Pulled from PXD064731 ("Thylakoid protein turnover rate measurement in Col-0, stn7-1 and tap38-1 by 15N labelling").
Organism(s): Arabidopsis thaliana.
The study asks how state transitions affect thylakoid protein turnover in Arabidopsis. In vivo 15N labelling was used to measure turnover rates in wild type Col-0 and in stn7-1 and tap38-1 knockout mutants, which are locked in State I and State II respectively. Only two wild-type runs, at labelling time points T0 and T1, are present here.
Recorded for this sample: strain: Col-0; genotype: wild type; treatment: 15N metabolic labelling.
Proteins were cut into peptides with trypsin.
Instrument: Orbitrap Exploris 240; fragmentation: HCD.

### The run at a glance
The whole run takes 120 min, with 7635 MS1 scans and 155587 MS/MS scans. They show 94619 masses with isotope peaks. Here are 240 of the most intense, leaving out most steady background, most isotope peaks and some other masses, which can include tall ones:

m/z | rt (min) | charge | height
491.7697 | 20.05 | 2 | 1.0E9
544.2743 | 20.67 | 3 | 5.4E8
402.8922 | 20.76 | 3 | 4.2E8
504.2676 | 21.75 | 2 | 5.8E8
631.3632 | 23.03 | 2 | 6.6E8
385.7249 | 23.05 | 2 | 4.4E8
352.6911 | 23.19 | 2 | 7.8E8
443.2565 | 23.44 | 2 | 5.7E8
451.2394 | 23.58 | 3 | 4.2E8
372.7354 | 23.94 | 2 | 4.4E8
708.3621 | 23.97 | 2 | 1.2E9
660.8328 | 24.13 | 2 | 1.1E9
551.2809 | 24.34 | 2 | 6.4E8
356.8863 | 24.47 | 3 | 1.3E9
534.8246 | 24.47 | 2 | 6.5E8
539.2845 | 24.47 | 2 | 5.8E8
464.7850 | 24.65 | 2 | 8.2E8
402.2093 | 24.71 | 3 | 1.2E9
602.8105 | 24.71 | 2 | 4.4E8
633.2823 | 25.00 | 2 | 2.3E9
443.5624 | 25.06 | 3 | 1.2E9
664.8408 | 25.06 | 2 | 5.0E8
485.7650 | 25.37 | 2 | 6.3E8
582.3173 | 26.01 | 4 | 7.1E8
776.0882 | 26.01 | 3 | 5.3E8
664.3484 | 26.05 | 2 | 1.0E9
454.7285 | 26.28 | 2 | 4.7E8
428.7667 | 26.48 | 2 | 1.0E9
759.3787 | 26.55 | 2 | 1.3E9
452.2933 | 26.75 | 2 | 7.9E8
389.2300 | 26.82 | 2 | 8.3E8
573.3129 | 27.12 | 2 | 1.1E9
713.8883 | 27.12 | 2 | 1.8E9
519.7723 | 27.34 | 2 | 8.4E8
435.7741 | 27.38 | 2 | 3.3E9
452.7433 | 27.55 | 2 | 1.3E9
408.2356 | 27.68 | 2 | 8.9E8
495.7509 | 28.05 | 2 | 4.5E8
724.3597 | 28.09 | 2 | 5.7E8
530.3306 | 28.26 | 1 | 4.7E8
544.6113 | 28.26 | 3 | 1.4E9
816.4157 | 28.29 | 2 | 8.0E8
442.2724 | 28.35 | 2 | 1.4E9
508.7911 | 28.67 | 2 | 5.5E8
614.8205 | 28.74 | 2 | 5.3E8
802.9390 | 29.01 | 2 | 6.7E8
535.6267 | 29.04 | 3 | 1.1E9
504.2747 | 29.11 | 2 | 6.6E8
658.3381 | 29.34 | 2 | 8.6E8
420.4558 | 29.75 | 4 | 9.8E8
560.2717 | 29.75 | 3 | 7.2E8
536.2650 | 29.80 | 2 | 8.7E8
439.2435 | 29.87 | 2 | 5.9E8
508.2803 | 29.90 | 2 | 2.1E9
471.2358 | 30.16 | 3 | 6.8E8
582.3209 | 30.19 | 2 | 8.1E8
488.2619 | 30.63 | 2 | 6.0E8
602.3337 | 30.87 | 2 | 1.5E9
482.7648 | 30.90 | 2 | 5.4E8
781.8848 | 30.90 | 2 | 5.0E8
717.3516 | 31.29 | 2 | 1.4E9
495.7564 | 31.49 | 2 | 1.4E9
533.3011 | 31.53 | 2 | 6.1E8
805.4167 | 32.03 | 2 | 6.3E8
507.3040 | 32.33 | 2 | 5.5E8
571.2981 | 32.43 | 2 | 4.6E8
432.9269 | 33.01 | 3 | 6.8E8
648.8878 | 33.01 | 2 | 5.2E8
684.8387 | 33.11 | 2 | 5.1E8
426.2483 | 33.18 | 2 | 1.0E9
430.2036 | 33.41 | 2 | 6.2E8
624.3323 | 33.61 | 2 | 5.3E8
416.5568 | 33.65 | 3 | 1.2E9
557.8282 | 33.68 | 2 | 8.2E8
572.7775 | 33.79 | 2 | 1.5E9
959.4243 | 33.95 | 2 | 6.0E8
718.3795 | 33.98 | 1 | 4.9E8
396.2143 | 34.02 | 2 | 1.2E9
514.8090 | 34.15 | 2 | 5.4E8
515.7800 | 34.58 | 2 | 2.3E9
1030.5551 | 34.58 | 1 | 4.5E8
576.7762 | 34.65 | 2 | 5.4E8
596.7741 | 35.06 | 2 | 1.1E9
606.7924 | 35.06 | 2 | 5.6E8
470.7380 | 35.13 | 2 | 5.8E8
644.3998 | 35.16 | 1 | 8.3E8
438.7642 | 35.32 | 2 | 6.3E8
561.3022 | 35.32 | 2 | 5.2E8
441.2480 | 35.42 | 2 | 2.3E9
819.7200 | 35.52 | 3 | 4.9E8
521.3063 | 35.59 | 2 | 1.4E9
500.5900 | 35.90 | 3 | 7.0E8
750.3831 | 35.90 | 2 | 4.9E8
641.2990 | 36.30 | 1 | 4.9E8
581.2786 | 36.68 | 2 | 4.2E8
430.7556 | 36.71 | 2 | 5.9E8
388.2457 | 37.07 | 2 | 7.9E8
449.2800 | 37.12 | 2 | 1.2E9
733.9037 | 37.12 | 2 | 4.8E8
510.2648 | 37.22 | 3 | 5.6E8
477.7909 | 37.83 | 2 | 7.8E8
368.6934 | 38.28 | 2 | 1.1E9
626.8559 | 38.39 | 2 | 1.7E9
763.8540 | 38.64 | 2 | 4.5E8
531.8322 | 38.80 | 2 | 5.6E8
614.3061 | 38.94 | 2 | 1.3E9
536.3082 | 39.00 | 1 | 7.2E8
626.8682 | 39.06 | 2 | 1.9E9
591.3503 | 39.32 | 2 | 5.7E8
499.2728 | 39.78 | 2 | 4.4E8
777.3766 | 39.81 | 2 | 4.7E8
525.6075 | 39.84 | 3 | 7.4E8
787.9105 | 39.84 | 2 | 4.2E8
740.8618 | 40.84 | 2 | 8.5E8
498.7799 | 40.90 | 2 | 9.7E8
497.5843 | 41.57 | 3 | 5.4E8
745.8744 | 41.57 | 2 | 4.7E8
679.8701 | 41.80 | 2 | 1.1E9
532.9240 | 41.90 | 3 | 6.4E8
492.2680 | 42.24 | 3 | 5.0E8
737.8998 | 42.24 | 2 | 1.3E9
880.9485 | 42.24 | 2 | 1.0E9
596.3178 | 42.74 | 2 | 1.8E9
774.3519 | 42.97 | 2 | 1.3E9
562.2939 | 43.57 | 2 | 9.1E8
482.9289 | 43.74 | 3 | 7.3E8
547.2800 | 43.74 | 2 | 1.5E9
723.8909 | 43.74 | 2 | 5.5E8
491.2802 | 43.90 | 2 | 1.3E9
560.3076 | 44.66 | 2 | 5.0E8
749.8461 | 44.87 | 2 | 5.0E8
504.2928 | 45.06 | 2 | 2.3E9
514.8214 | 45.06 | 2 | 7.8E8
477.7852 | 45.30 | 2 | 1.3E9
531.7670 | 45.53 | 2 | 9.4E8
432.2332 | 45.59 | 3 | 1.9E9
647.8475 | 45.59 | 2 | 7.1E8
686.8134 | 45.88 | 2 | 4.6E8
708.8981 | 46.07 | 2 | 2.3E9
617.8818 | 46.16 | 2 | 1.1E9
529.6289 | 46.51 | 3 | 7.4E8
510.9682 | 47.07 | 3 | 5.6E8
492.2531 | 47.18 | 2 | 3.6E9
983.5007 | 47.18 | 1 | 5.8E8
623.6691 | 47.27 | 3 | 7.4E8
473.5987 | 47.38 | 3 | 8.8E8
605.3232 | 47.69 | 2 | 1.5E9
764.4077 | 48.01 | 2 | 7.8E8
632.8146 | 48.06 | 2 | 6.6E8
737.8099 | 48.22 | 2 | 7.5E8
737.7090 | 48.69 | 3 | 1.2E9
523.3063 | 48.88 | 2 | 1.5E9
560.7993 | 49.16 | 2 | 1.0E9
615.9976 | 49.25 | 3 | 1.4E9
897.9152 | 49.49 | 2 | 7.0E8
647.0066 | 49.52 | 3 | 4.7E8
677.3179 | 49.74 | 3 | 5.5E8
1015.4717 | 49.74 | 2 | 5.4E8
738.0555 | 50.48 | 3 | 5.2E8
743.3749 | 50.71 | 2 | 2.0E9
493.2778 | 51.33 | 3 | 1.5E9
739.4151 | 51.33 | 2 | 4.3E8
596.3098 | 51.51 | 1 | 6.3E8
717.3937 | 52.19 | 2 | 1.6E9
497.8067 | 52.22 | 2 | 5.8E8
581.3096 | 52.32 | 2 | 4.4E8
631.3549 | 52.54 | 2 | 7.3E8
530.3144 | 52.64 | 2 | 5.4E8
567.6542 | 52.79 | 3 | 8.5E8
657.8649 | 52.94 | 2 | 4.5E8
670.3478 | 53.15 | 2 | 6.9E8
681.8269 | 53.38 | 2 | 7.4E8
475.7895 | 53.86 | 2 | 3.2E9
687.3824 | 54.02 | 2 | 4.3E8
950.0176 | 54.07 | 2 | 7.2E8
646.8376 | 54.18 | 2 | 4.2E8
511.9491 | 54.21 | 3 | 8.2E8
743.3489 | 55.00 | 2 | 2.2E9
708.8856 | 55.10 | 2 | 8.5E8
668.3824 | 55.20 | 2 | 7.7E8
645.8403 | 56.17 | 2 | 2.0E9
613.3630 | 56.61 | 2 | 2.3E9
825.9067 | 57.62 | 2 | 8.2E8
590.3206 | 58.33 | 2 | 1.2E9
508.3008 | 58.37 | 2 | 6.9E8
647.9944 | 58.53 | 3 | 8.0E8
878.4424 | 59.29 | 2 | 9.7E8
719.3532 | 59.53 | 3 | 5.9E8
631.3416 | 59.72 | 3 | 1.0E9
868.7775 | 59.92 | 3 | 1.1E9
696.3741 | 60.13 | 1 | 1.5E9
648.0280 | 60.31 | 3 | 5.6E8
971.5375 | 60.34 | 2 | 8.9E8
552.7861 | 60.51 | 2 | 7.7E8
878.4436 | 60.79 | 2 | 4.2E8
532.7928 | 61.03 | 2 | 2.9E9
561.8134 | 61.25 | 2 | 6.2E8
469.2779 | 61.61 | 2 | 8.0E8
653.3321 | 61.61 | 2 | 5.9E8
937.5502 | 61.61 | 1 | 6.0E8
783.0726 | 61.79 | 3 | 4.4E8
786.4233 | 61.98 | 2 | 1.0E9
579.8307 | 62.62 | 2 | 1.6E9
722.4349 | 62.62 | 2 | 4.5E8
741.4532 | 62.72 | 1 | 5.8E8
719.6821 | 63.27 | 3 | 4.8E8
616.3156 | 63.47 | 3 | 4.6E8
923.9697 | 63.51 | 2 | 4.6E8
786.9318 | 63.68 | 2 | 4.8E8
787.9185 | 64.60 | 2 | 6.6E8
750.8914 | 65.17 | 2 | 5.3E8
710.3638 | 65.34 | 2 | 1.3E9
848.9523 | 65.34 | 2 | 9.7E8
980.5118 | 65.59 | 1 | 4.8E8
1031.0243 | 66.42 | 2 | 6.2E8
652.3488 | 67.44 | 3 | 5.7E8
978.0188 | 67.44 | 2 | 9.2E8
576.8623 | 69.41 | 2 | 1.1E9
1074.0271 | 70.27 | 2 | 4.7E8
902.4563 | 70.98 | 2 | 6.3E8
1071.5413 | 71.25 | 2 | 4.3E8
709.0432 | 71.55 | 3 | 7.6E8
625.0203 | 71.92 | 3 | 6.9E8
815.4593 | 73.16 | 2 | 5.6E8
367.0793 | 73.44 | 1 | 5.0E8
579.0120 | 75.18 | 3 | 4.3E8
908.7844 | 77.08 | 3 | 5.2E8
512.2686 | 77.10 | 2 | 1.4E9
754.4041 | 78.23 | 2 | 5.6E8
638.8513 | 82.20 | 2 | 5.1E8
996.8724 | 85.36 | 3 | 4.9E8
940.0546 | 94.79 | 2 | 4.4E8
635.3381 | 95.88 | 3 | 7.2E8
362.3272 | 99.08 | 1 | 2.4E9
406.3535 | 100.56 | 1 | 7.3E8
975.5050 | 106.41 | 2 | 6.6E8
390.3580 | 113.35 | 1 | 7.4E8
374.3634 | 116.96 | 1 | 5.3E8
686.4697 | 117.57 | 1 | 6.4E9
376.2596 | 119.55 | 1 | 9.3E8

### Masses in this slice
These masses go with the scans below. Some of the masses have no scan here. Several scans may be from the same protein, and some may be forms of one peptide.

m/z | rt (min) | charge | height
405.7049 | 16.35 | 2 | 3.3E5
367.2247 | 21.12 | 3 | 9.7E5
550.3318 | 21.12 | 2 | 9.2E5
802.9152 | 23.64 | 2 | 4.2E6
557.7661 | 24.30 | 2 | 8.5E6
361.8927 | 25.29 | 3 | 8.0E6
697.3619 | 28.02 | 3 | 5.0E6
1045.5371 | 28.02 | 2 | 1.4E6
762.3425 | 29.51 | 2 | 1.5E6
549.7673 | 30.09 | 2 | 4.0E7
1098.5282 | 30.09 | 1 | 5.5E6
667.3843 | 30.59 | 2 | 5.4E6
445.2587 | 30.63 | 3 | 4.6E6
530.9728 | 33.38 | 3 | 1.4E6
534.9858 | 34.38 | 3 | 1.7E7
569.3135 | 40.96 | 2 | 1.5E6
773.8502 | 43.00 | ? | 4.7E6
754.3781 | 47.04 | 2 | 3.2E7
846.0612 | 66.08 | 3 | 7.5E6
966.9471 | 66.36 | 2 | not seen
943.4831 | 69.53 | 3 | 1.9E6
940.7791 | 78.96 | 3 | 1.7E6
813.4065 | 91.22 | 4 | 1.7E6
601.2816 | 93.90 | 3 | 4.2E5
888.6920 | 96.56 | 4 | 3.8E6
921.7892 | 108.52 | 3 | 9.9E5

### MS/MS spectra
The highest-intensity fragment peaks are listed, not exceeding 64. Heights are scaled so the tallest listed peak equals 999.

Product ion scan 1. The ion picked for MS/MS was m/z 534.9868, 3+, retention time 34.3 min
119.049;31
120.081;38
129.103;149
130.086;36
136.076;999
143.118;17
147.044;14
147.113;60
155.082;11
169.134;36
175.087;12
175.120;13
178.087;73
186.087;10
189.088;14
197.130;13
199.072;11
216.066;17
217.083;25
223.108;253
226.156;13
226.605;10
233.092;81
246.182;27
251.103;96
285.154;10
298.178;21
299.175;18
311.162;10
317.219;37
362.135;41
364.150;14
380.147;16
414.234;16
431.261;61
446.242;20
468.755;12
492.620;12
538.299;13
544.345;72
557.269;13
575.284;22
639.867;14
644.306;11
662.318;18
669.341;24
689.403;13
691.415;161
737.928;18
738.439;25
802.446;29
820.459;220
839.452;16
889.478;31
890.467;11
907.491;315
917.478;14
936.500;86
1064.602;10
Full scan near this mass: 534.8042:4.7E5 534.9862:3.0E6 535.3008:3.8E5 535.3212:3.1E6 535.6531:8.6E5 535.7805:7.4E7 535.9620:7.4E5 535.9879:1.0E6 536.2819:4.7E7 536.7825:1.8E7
Leading candidate: KPVTLKPGIMSYLR (prob. 99%)
Ion assignments: 175.120 y1 +R; 538.299 y4 +SYL; 669.341 y5 +M; 839.452 y7 +GI; 936.500 y8 +P; 468.755 y8^2; 1064.602 y9 +K; 639.867 y11^2 +TL; 689.403 y12^2 +V; 737.928 y13^2 +P; 226.156 b2 +KP; 298.178 internal-PVT; 136.076 imm. Y
Apparently also in the isolation window: YSEFLNAVK (2+), giving 147.113 y1; 246.182 y2; 251.103 b2; 317.219 y3; 380.147 b3; 431.261 y4; 544.345 y5; 691.415 y6; 820.459 y7; 907.491 y8

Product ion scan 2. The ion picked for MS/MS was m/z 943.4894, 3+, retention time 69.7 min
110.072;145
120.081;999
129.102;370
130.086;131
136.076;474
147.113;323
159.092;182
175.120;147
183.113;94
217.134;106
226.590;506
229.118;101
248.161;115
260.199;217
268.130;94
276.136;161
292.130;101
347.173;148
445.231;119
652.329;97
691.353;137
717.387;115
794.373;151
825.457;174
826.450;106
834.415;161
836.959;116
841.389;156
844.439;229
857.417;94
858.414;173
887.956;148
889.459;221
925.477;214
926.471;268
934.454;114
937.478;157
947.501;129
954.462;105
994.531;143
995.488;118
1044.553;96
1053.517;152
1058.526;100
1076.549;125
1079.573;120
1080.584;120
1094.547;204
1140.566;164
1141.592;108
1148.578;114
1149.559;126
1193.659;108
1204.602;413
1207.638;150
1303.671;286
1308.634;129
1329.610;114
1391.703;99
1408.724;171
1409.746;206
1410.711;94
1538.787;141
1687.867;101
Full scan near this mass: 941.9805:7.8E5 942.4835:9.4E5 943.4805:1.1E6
Leading candidate: no confident match

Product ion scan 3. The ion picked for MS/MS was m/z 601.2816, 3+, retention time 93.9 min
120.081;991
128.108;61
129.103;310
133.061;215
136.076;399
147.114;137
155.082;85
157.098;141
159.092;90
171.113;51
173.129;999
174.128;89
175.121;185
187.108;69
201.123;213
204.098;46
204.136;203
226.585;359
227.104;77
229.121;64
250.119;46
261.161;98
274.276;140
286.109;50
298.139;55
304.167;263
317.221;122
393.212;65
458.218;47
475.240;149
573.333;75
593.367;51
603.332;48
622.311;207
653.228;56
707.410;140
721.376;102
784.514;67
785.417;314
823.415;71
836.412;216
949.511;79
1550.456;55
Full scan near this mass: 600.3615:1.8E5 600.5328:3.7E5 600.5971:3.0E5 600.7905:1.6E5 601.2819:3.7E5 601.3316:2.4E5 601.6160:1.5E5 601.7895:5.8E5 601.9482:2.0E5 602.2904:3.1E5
Leading candidate: EC[+57.0215]SFESLLDVFWNR (prob. 90%)
Ion assignments: 175.121 y1 +R; 475.240 y3 +WN; 622.311 y4 +F; 721.376 y5 +V; 836.412 y6 +D; 653.228 b5; 458.218 y3-17; 120.081 imm. F; 159.092 imm. W

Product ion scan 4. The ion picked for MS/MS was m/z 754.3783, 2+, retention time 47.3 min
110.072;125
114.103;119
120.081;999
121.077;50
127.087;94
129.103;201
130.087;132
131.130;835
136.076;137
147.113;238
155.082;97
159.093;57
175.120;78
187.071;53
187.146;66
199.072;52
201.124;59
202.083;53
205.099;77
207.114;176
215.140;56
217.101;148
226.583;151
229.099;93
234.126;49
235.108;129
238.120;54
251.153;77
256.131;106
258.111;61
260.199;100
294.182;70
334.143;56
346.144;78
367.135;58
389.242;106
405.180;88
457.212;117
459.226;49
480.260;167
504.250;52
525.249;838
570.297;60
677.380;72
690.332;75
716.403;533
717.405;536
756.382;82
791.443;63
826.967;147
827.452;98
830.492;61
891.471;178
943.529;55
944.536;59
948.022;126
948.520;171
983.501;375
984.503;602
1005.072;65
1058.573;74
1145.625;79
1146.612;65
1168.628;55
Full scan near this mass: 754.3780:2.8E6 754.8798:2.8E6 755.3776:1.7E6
Leading candidate: FSESNNIPMVELK (prob. 99%)
Ion assignments: 147.113 y1 +K; 260.199 y2 +L; 389.242 y3 +E; 716.403 y6 +PMV; 943.529 y8 +NI; 235.108 b2 +FS; 129.103 y1-18; 130.087 y1-17; 217.101 b2-18; 346.144 b3-18; 207.114 a2; 457.212 internal-PMVE; 570.297 internal-PMVEL; 120.081 imm. F; 944.536 y8 M+1

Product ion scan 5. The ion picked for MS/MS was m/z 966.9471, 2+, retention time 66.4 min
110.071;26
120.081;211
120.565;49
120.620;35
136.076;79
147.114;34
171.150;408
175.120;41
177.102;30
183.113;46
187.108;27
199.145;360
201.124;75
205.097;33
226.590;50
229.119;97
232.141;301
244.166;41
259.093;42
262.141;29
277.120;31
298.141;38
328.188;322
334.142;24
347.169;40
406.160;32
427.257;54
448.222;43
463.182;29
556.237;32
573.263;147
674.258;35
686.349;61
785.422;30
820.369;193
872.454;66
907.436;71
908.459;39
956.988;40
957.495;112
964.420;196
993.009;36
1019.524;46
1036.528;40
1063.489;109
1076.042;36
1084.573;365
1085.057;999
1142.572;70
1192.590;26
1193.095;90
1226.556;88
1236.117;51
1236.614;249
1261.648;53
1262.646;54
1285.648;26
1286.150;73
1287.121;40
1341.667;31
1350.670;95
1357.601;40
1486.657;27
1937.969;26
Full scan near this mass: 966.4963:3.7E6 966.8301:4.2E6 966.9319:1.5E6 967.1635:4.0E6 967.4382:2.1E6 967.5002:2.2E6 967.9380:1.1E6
Leading candidate: IGFEEMYVGSPGSMWDK (prob. 90%)
Ion assignments: 147.114 y1 +K; 262.141 y2 +D; 448.222 y3 +W; 820.369 y7; 964.420 y9 +GS; 1063.489 y10 +V; 1226.556 y11 +Y; 1357.601 y12 +M; 1486.657 y13 +E; 120.081 imm. F; 136.076 imm. Y
Apparently also in the isolation window: VVEVSTDPSAPSRPVDELFSVIPEDGR (3+), giving 175.120 y1; 199.145 b2; 232.141 y2; 328.188 b3; 347.169 y3; 427.257 b4; 573.263 y5; 686.349 y6; 785.422 y7; 872.454 y8; 1019.524 y9; 1261.648 y11

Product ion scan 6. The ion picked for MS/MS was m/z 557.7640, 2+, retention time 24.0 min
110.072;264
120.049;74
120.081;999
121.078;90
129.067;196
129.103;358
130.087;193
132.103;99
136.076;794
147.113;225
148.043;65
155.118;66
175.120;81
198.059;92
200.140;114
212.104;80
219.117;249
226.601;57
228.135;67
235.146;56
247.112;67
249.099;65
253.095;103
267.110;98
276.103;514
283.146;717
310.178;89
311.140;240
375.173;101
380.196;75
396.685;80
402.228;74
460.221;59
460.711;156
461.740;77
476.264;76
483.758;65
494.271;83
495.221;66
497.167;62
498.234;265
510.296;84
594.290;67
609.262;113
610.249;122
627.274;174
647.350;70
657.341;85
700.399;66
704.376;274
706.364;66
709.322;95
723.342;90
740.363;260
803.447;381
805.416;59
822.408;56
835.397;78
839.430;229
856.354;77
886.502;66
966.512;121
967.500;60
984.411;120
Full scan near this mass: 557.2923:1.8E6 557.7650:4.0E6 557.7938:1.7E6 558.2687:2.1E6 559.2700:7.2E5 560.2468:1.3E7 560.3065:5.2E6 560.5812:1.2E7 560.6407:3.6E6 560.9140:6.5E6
Leading candidate: GAM[+15.9949]VIEHDNL (prob. 99%)
Ion assignments: 132.103 y1 +L; 498.234 y4 +HDN; 627.274 y5 +E; 740.363 y6 +I; 839.430 y7 +V; 129.067 b2 +GA; 276.103 b3 +M[+15.9949]; 375.173 b4 +V; 228.135 y2-18; 609.262 y5-18; 610.249 y5-17; 723.342 y6-17; 822.408 y7-17; 212.104 b3-64; 380.196 internal-IEH; 495.221 internal-IEHD; 110.072 imm. H

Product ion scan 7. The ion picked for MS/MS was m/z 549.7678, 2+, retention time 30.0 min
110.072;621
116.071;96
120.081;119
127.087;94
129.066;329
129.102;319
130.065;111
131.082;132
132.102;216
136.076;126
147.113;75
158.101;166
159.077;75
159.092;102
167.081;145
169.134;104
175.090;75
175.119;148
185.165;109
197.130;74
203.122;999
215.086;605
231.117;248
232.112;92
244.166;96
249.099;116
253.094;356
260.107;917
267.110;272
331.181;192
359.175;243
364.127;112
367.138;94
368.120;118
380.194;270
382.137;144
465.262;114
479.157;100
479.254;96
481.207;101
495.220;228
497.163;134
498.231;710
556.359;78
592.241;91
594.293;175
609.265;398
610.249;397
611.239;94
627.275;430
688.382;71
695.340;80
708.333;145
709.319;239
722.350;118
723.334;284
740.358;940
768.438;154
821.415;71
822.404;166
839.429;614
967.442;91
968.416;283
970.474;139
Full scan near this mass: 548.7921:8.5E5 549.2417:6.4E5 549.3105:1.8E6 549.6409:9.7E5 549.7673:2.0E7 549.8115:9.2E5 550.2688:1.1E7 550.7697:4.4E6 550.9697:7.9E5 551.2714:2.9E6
Compared with scan 6, this peptide measures about 15.99 Da lighter. Recurring here: that scan's b2, y1, y4, y5, y6 and y7. Shifted by that mass: that scan's b3 to 260.107, b4 to 359.175.
Leading candidate: GAMVIEHDNL (prob. 99%)
Ion assignments: 132.102 y1 +L; 498.231 y4 +HDN; 627.275 y5 +E; 740.358 y6 +I; 839.429 y7 +V; 970.474 y8 +M; 129.066 b2 +GA; 260.107 b3 +M; 359.175 b4 +V; 481.207 y4-17; 609.265 y5-18; 610.249 y5-17; 722.350 y6-18; 723.334 y6-17; 821.415 y7-18; 822.404 y7-17; 232.112 a3; 331.181 a4; 203.122 internal-MV-28; 231.117 internal-MV; 249.099 internal-EH-18; 253.094 internal-HD; 267.110 internal-EH; 364.127 internal-EHD-18; 367.138 internal-HDN; 380.194 internal-IEH; 382.137 internal-EHD; 495.220 internal-IEHD; 110.072 imm. H

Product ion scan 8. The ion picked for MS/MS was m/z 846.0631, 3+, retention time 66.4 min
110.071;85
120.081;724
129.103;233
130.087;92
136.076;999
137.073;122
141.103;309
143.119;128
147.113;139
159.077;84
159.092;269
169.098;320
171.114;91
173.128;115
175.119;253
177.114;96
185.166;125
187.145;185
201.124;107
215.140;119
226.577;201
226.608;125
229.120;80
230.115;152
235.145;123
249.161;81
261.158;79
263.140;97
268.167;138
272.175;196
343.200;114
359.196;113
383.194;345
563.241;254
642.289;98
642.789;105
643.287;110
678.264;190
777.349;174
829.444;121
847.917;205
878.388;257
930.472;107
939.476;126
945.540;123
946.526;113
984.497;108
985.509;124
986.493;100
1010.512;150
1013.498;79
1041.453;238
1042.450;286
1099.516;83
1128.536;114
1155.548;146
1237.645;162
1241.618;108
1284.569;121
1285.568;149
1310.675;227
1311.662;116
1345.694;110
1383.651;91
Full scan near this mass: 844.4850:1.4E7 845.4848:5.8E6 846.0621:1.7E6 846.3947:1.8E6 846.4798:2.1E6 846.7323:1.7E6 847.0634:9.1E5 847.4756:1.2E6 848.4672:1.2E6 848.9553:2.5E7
Leading candidate: VYWKDEGFEEVLYTVDGDESR (prob. 90%)
Ion assignments: 175.119 y1 +R; 563.241 y5; 678.264 y6 +D; 777.349 y7 +V; 1041.453 y9 +YT; 263.140 b2 +VY; 878.388 b7; 642.289 b10^2 +FEE; 235.145 a2; 120.081 imm. F; 136.076 imm. Y; 159.092 imm. W; 642.789 b10^2 M+1; 643.287 b10^2 M+2; 1042.450 y9 M+1

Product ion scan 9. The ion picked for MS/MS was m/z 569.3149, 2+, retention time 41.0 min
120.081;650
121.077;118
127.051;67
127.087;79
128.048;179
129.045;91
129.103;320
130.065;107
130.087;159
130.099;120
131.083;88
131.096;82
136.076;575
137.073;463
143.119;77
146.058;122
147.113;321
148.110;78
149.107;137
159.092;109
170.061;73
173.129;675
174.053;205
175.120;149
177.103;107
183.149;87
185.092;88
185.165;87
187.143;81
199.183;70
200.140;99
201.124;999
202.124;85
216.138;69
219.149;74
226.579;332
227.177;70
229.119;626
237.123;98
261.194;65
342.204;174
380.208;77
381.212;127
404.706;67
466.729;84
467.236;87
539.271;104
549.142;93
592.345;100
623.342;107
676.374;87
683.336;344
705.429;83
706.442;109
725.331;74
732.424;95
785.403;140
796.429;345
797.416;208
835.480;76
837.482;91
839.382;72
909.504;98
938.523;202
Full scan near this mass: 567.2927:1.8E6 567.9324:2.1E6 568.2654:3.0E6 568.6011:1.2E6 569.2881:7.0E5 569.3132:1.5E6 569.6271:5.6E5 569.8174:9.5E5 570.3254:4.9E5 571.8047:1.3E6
Leading candidate: DLILGYSTQK (prob. 65%)
Ion assignments: 147.113 y1 +K; 683.336 y6; 796.429 y7 +L; 909.504 y8 +I; 229.119 b2 +DL; 342.204 b3 +I; 129.103 y1-18; 130.087 y1-17; 201.124 a2; 136.076 imm. Y

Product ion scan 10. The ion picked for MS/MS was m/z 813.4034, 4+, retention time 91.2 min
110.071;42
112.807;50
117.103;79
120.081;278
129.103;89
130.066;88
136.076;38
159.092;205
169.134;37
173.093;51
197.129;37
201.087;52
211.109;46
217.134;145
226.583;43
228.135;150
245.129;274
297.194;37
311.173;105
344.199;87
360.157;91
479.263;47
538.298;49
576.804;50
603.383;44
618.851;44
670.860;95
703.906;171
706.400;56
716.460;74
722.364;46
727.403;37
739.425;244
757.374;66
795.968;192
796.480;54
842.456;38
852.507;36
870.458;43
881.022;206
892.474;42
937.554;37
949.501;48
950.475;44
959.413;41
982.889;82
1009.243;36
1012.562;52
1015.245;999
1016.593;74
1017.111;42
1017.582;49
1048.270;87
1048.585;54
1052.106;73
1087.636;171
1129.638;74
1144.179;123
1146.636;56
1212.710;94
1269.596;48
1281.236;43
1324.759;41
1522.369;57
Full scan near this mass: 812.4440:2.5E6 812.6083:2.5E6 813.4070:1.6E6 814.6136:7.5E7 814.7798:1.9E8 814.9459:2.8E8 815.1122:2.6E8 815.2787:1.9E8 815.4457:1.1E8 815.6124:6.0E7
Leading candidate: AESSGWFGSEEGEKPGIWAVEDSVITLLEK (prob. 60%)
Ion assignments: 603.383 y5; 716.460 y6 +I; 1017.582 y9 +DSV; 1146.636 y10 +E; 201.087 b2 +AE; 129.103 y1-18; 130.066 y2-17^2; 959.413 b18-17^2; 173.093 a2; 120.081 imm. F; 159.092 imm. W

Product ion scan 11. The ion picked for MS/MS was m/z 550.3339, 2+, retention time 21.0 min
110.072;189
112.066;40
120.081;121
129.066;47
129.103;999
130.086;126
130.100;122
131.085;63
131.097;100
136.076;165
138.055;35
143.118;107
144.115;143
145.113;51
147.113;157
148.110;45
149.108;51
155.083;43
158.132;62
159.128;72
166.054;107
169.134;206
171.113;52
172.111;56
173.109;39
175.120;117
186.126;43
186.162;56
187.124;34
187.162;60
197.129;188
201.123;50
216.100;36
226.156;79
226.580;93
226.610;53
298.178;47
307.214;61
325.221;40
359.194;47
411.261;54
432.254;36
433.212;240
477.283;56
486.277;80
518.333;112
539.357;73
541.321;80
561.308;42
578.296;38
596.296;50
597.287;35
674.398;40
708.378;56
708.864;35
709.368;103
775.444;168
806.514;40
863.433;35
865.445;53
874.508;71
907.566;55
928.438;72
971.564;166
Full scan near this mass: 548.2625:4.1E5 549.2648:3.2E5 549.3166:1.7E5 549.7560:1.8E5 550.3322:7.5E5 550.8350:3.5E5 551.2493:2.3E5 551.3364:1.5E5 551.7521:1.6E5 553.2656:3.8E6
Relative to scan 1, this peptide measures about 503.29 Da lighter. Shared peaks include scan 1's b2. Shifted by that mass, divided by the ion's charge: scan 1's y5 to 166.054 (y1 here), y8 to 433.212 (y4 here), y9 to 561.308 (y5 here), y13^2 to 486.277 (y9^2 here).
Leading candidate: KPVTLKPGIM[+15.9949] (prob. 98%)
Ion assignments: 166.054 y1 +M[+15.9949]; 433.212 y4 +PGI; 561.308 y5 +K; 674.398 y6 +L; 775.444 y7 +T; 874.508 y8 +V; 971.564 y9 +P; 486.277 y9^2; 226.156 b2 +KP; 325.221 b3 +V; 539.357 b5 +TL; 411.261 b8^2 +KPG; 907.566 y9-64; 477.283 y9-18^2; 307.214 b3-18; 518.333 parent-64^2; 541.321 parent-18^2; 298.178 internal-PVT

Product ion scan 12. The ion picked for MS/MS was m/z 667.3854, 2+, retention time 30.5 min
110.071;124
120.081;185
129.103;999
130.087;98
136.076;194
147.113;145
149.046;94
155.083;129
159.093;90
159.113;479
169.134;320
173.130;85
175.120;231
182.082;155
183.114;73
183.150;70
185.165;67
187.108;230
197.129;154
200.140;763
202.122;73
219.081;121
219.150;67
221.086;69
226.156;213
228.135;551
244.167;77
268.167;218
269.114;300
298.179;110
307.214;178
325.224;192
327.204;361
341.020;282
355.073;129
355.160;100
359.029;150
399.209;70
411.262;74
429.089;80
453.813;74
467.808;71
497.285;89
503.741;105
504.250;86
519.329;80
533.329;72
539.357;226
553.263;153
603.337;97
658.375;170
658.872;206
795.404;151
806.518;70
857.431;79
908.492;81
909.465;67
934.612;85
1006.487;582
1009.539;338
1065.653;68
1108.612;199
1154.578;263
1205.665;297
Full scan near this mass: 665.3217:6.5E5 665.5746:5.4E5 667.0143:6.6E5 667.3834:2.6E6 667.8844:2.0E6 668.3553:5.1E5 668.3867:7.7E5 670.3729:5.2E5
Compared with scan 1, the neutral mass is about 269.18 Da lighter. The peaks in common include that scan's b2. Moved by the same mass, divided by the ion's charge: scan 1's y4 to 269.114 (y2 here), y9 to 795.404 (y7 here), y13^2 to 603.337 (y11^2 here).
Leading candidate: KPVTLKPGIMSY (prob. 99%)
Ion assignments: 182.082 y1 +Y; 269.114 y2 +S; 795.404 y7; 908.492 y8 +L; 1009.539 y9 +T; 1108.612 y10 +V; 1205.665 y11 +P; 603.337 y11^2; 226.156 b2 +KP; 325.224 b3 +V; 539.357 b5 +TL; 934.612 b9; 467.808 b9^2; 1065.653 b10 +M; 533.329 b10^2; 307.214 b3-18; 658.375 parent-18^2; 658.872 parent-17^2; 268.167 internal-PGI; 298.179 internal-PVT; 399.209 internal-PGIM; 411.262 internal-PVTL; 136.076 imm. Y

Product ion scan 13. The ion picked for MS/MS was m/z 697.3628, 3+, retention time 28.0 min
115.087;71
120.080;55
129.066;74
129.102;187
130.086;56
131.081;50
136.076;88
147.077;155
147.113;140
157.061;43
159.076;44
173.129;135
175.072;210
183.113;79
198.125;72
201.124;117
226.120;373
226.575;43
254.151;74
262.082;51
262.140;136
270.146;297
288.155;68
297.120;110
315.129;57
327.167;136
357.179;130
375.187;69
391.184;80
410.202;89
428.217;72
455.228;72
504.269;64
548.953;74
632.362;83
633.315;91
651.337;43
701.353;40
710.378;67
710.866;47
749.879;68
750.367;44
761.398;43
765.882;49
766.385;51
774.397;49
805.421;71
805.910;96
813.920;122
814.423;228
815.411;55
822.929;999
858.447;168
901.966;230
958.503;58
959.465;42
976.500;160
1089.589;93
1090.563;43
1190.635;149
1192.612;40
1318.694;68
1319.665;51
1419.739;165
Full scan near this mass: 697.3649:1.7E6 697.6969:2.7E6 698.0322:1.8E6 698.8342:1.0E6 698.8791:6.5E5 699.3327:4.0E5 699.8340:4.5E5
Leading candidate: SSISAPQTQTINTEKLEDK (prob. 99%)
Ion assignments: 147.113 y1 +K; 262.140 y2 +D; 391.184 y3 +E; 504.269 y4 +L; 632.362 y5 +K; 761.398 y6 +E; 976.500 y8 +NT; 1089.589 y9 +I; 1190.635 y10 +T; 1318.694 y11 +Q; 1419.739 y12 +T; 710.378 y12^2; 774.397 y13^2 +Q; 822.929 y14^2 +P; 858.447 y15^2 +A; 901.966 y16^2 +S; 958.503 y17^2 +I; 175.072 b2 +SS; 288.155 b3 +I; 375.187 b4 +S; 129.102 y1-18; 130.086 y1-17; 959.465 y8-17; 651.337 y11-17^2; 765.882 y13-17^2; 813.920 y14-18^2; 814.423 y14-17^2; 157.061 b2-18; 270.146 b3-18; 357.179 b4-18; 428.217 b5-18; 147.077 a2; 131.081 internal-SA-28; 159.076 internal-SA; 173.129 internal-SI-28; 183.113 internal-SI-18; 198.125 internal-PQ-28; 201.124 internal-SI; 226.120 internal-PQ; 327.167 internal-PQT; 455.228 internal-PQTQ; 766.385 y13-17^2 M+1

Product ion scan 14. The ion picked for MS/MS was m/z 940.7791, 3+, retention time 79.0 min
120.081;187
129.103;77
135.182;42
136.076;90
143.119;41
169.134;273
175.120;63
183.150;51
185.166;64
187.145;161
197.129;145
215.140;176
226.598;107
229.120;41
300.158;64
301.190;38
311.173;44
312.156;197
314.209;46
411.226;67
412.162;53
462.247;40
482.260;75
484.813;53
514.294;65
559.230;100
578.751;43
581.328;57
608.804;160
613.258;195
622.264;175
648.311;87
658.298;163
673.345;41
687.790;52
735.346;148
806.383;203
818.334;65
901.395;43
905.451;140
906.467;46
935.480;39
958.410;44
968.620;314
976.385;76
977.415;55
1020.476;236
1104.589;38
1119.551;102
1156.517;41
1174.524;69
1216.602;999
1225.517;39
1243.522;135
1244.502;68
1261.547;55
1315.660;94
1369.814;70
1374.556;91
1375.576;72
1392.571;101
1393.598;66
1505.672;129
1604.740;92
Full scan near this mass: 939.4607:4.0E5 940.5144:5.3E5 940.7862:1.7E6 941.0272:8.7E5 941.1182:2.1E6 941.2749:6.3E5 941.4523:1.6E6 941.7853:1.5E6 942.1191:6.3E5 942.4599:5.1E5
Leading candidate: [-17.0265]-QHYFVC[+57.0215]TGPTSMLVPVDVASGETWR (prob. 99%)
Ion assignments: 175.120 y1 +R; 462.247 y3 +TW; 648.311 y5 +GE; 735.346 y6 +S; 806.383 y7 +A; 905.451 y8 +V; 1020.476 y9 +D; 1119.551 y10 +V; 1216.602 y11 +P; 608.804 y11^2; 1315.660 y12 +V; 412.162 b3 +[-17.0265]-QHY; 559.230 b4 +F; 658.298 b5 +V; 818.334 b6 +C[+57.0215]; 1261.547 b11; 1392.571 b12 +M; 1505.672 b13 +L; 1604.740 b14 +V; 578.751 b10-18^2; 1243.522 b11-18; 1244.502 b11-17; 622.264 b11-18^2; 1374.556 b12-18; 687.790 b12-18^2; 169.134 internal-VP-28; 197.129 internal-VP; 312.156 internal-PVD; 411.226 internal-VPVD; 482.260 internal-PVDVA; 120.081 imm. F; 136.076 imm. Y

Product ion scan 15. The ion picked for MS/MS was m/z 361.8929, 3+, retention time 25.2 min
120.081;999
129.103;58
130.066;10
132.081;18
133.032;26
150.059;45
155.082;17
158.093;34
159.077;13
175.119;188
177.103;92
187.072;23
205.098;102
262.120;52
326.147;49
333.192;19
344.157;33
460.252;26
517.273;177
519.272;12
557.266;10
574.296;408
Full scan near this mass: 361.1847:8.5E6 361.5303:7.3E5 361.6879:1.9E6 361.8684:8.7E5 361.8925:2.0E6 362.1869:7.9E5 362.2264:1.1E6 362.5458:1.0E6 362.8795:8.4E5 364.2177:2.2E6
Leading candidate: KPVTLKPGIM (prob. 60%)
Ion assignments: 150.059 y1 +M

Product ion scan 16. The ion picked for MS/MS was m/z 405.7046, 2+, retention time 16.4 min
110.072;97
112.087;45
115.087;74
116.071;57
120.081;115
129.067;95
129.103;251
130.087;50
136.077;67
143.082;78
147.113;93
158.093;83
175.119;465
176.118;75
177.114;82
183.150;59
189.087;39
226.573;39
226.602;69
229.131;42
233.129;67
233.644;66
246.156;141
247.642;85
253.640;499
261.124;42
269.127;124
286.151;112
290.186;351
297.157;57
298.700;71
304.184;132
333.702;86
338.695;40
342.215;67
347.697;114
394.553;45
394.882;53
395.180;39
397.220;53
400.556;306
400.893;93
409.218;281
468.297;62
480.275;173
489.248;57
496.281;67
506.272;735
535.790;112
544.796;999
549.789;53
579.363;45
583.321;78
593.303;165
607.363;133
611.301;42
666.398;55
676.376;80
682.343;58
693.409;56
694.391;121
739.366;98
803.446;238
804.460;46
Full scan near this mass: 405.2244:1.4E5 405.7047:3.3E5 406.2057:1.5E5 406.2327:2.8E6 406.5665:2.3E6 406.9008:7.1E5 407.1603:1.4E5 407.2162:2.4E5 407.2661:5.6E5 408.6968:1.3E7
Leading candidate: AGADYSVK (prob. 90%)
Ion assignments: 147.113 y1 +K; 496.281 y4 +YSV; 611.301 y5 +D; 682.343 y6 +A; 739.366 y7 +G; 129.067 b2 +AG; 129.103 y1-18; 130.087 y1-17; 136.077 imm. Y

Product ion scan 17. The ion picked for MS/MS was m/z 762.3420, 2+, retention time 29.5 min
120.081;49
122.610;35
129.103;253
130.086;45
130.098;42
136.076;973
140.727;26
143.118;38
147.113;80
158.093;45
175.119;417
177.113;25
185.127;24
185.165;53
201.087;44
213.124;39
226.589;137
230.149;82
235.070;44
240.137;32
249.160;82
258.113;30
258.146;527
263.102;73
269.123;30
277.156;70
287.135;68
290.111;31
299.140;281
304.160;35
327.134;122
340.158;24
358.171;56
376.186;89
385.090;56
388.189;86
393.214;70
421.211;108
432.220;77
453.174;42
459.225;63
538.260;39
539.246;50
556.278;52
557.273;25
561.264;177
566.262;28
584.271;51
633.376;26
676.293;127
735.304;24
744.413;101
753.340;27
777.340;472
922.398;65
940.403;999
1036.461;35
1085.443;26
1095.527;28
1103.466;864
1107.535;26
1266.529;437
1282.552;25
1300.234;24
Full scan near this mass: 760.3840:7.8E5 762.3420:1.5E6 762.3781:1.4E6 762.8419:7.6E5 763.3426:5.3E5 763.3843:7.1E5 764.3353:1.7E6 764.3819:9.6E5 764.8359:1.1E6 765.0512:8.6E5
Leading candidate: SGIYYYTDEQER (prob. 99%)
Ion assignments: 175.119 y1 +R; 304.160 y2 +E; 432.220 y3 +Q; 561.264 y4 +E; 676.293 y5 +D; 777.340 y6 +T; 940.403 y7 +Y; 1103.466 y8 +Y; 1266.529 y9 +Y; 258.146 b3 +SGI; 421.211 b4 +Y; 584.271 b5 +Y; 158.093 y1-17; 287.135 y2-17; 922.398 y7-18; 240.137 b3-18; 566.262 b5-18; 230.149 a3; 393.214 a4; 556.278 a5; 249.160 internal-IY-28; 277.156 internal-IY; 299.140 internal-YY-28; 327.134 internal-YY; 136.076 imm. Y

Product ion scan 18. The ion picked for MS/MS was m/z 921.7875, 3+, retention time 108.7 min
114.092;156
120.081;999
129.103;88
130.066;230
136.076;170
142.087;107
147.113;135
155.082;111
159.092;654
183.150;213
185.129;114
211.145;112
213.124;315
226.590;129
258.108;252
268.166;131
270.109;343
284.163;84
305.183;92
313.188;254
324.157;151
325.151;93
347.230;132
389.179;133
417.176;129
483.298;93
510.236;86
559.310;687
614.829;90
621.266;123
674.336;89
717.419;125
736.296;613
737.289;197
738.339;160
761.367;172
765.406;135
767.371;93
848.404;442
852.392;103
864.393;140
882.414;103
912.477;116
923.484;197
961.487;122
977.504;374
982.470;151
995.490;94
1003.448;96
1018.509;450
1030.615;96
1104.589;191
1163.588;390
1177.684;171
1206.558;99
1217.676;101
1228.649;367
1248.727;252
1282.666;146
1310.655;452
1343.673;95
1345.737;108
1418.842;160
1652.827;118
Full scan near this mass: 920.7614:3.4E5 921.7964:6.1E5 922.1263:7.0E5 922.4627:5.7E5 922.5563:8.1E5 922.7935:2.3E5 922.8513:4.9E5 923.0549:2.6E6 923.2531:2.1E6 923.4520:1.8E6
Leading candidate: not identified

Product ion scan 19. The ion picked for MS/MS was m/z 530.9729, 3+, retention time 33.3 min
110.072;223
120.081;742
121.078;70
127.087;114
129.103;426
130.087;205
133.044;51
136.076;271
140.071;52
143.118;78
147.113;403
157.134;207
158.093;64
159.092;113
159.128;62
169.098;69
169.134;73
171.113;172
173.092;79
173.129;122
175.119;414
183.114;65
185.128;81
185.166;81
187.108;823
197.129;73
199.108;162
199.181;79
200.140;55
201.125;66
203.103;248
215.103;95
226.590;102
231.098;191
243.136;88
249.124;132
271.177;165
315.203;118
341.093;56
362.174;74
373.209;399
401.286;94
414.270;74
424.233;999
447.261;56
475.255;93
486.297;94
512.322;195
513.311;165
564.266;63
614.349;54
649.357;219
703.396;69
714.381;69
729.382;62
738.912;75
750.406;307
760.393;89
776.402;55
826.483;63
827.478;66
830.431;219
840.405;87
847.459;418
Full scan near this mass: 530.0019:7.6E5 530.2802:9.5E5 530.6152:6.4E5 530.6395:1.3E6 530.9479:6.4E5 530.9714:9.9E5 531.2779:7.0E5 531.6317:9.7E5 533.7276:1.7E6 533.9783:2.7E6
Leading candidate: not identified

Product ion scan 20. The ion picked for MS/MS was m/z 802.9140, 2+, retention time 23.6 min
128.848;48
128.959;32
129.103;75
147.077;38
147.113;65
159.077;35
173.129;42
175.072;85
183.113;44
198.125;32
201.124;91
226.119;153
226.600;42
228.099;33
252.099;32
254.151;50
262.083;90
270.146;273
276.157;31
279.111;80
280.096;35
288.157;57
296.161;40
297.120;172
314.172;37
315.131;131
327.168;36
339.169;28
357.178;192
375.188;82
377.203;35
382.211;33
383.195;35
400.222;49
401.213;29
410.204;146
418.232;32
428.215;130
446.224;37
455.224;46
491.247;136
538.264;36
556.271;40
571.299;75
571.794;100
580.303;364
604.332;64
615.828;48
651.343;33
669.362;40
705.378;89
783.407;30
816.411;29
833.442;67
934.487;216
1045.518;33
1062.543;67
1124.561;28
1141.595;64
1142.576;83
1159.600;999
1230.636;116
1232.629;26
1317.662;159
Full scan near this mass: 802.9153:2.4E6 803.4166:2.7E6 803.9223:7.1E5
Against scan 13, this peptide measures about 485.25 Da lighter. Recurring here: scan 13's b2, b3, b4 and y1. Shifted by that mass: scan 13's y8 to 491.247 (y4 here), y9 to 604.332 (y5 here), y10 to 705.378 (y6 here), y11 to 833.442 (y7 here), y12 to 934.487 (y8 here).
Leading candidate: SSISAPQTQTINTEK (prob. 99%)
Ion assignments: 147.113 y1 +K; 276.157 y2 +E; 377.203 y3 +T; 491.247 y4 +N; 604.332 y5 +I; 705.378 y6 +T; 833.442 y7 +Q; 934.487 y8 +T; 1062.543 y9 +Q; 1159.600 y10 +P; 580.303 y10^2; 1230.636 y11 +A; 615.828 y11^2; 1317.662 y12 +S; 175.072 b2 +SS; 288.157 b3 +I; 375.188 b4 +S; 446.224 b5 +A; 129.103 y1-18; 816.411 y7-17; 1045.518 y9-17; 1141.595 y10-18; 1142.576 y10-17; 571.299 y10-18^2; 571.794 y10-17^2; 270.146 b3-18; 357.178 b4-18; 428.215 b5-18; 147.077 a2; 418.232 a5; 159.077 internal-SA; 173.129 internal-SI-28; 183.113 internal-SI-18; 198.125 internal-PQ-28; 201.124 internal-SI; 226.119 internal-PQ; 327.168 internal-PQT; 455.224 internal-PQTQ; 556.271 internal-PQTQT; 669.362 internal-PQTQTI

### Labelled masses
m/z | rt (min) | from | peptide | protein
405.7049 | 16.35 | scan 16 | AGADYSVK | LTD
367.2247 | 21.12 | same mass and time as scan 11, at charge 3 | KPVTLKPGIM[+15.9949] | PNSB2
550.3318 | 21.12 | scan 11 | KPVTLKPGIM[+15.9949] | PNSB2
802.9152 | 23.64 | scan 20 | SSISAPQTQTINTEK | PNSB2
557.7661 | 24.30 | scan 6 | GAM[+15.9949]VIEHDNL | PNSB2
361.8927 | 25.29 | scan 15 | KPVTLKPGIM (uncertain) | PNSB2, if the peptide is right
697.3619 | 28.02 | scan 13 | SSISAPQTQTINTEKLEDK | PNSB2
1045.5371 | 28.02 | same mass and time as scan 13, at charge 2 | SSISAPQTQTINTEKLEDK | PNSB2
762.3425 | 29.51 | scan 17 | SGIYYYTDEQER | MSR4
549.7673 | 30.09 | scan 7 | GAMVIEHDNL | PNSB2
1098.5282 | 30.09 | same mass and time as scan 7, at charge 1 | GAMVIEHDNL | PNSB2
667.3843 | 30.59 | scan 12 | KPVTLKPGIMSY | PNSB2
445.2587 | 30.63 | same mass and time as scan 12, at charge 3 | KPVTLKPGIMSY | PNSB2
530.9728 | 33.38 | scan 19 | not assigned | -
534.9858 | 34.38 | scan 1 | KPVTLKPGIMSYLR | PNSB2
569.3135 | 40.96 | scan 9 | DLILGYSTQK (uncertain) | LTD, if the peptide is right
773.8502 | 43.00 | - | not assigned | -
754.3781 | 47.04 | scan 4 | FSESNNIPMVELK | PNSB2
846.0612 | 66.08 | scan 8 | VYWKDEGFEEVLYTVDGDESR | PNSB2
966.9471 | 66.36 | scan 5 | IGFEEMYVGSPGSMWDK | PNSB2
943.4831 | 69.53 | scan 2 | not assigned | -
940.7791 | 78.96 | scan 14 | [-17.0265]-QHYFVC[+57.0215]TGPTSMLVPVDVASGETWR | PNSB2
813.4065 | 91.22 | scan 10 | AESSGWFGSEEGEKPGIWAVEDSVITLLEK (uncertain) | PNSB2, if the peptide is right
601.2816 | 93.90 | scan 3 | EC[+57.0215]SFESLLDVFWNR | MSR4
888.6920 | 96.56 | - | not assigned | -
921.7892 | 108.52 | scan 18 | not assigned | -

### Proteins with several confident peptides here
- Scans 1, 4, 5, 6, 7, 8, 11, 12, 13, 14 and 20: 10 peptides of Photosynthetic NDH subunit of subcomplex B 2, chloroplastic (PNSB2, Q94AQ8). These scans cover residues 18-36, 44-56, 79-99, 173-186, 294-310 and 314-348 of its 348 residues. Scans 10 and 15 may belong here too.
- Scans 3 and 17: 2 peptides of Peptide methionine sulfoxide reductase A4, chloroplastic (MSR4, P54150). These scans cover residues 153-166 and 185-196 of its 258 residues.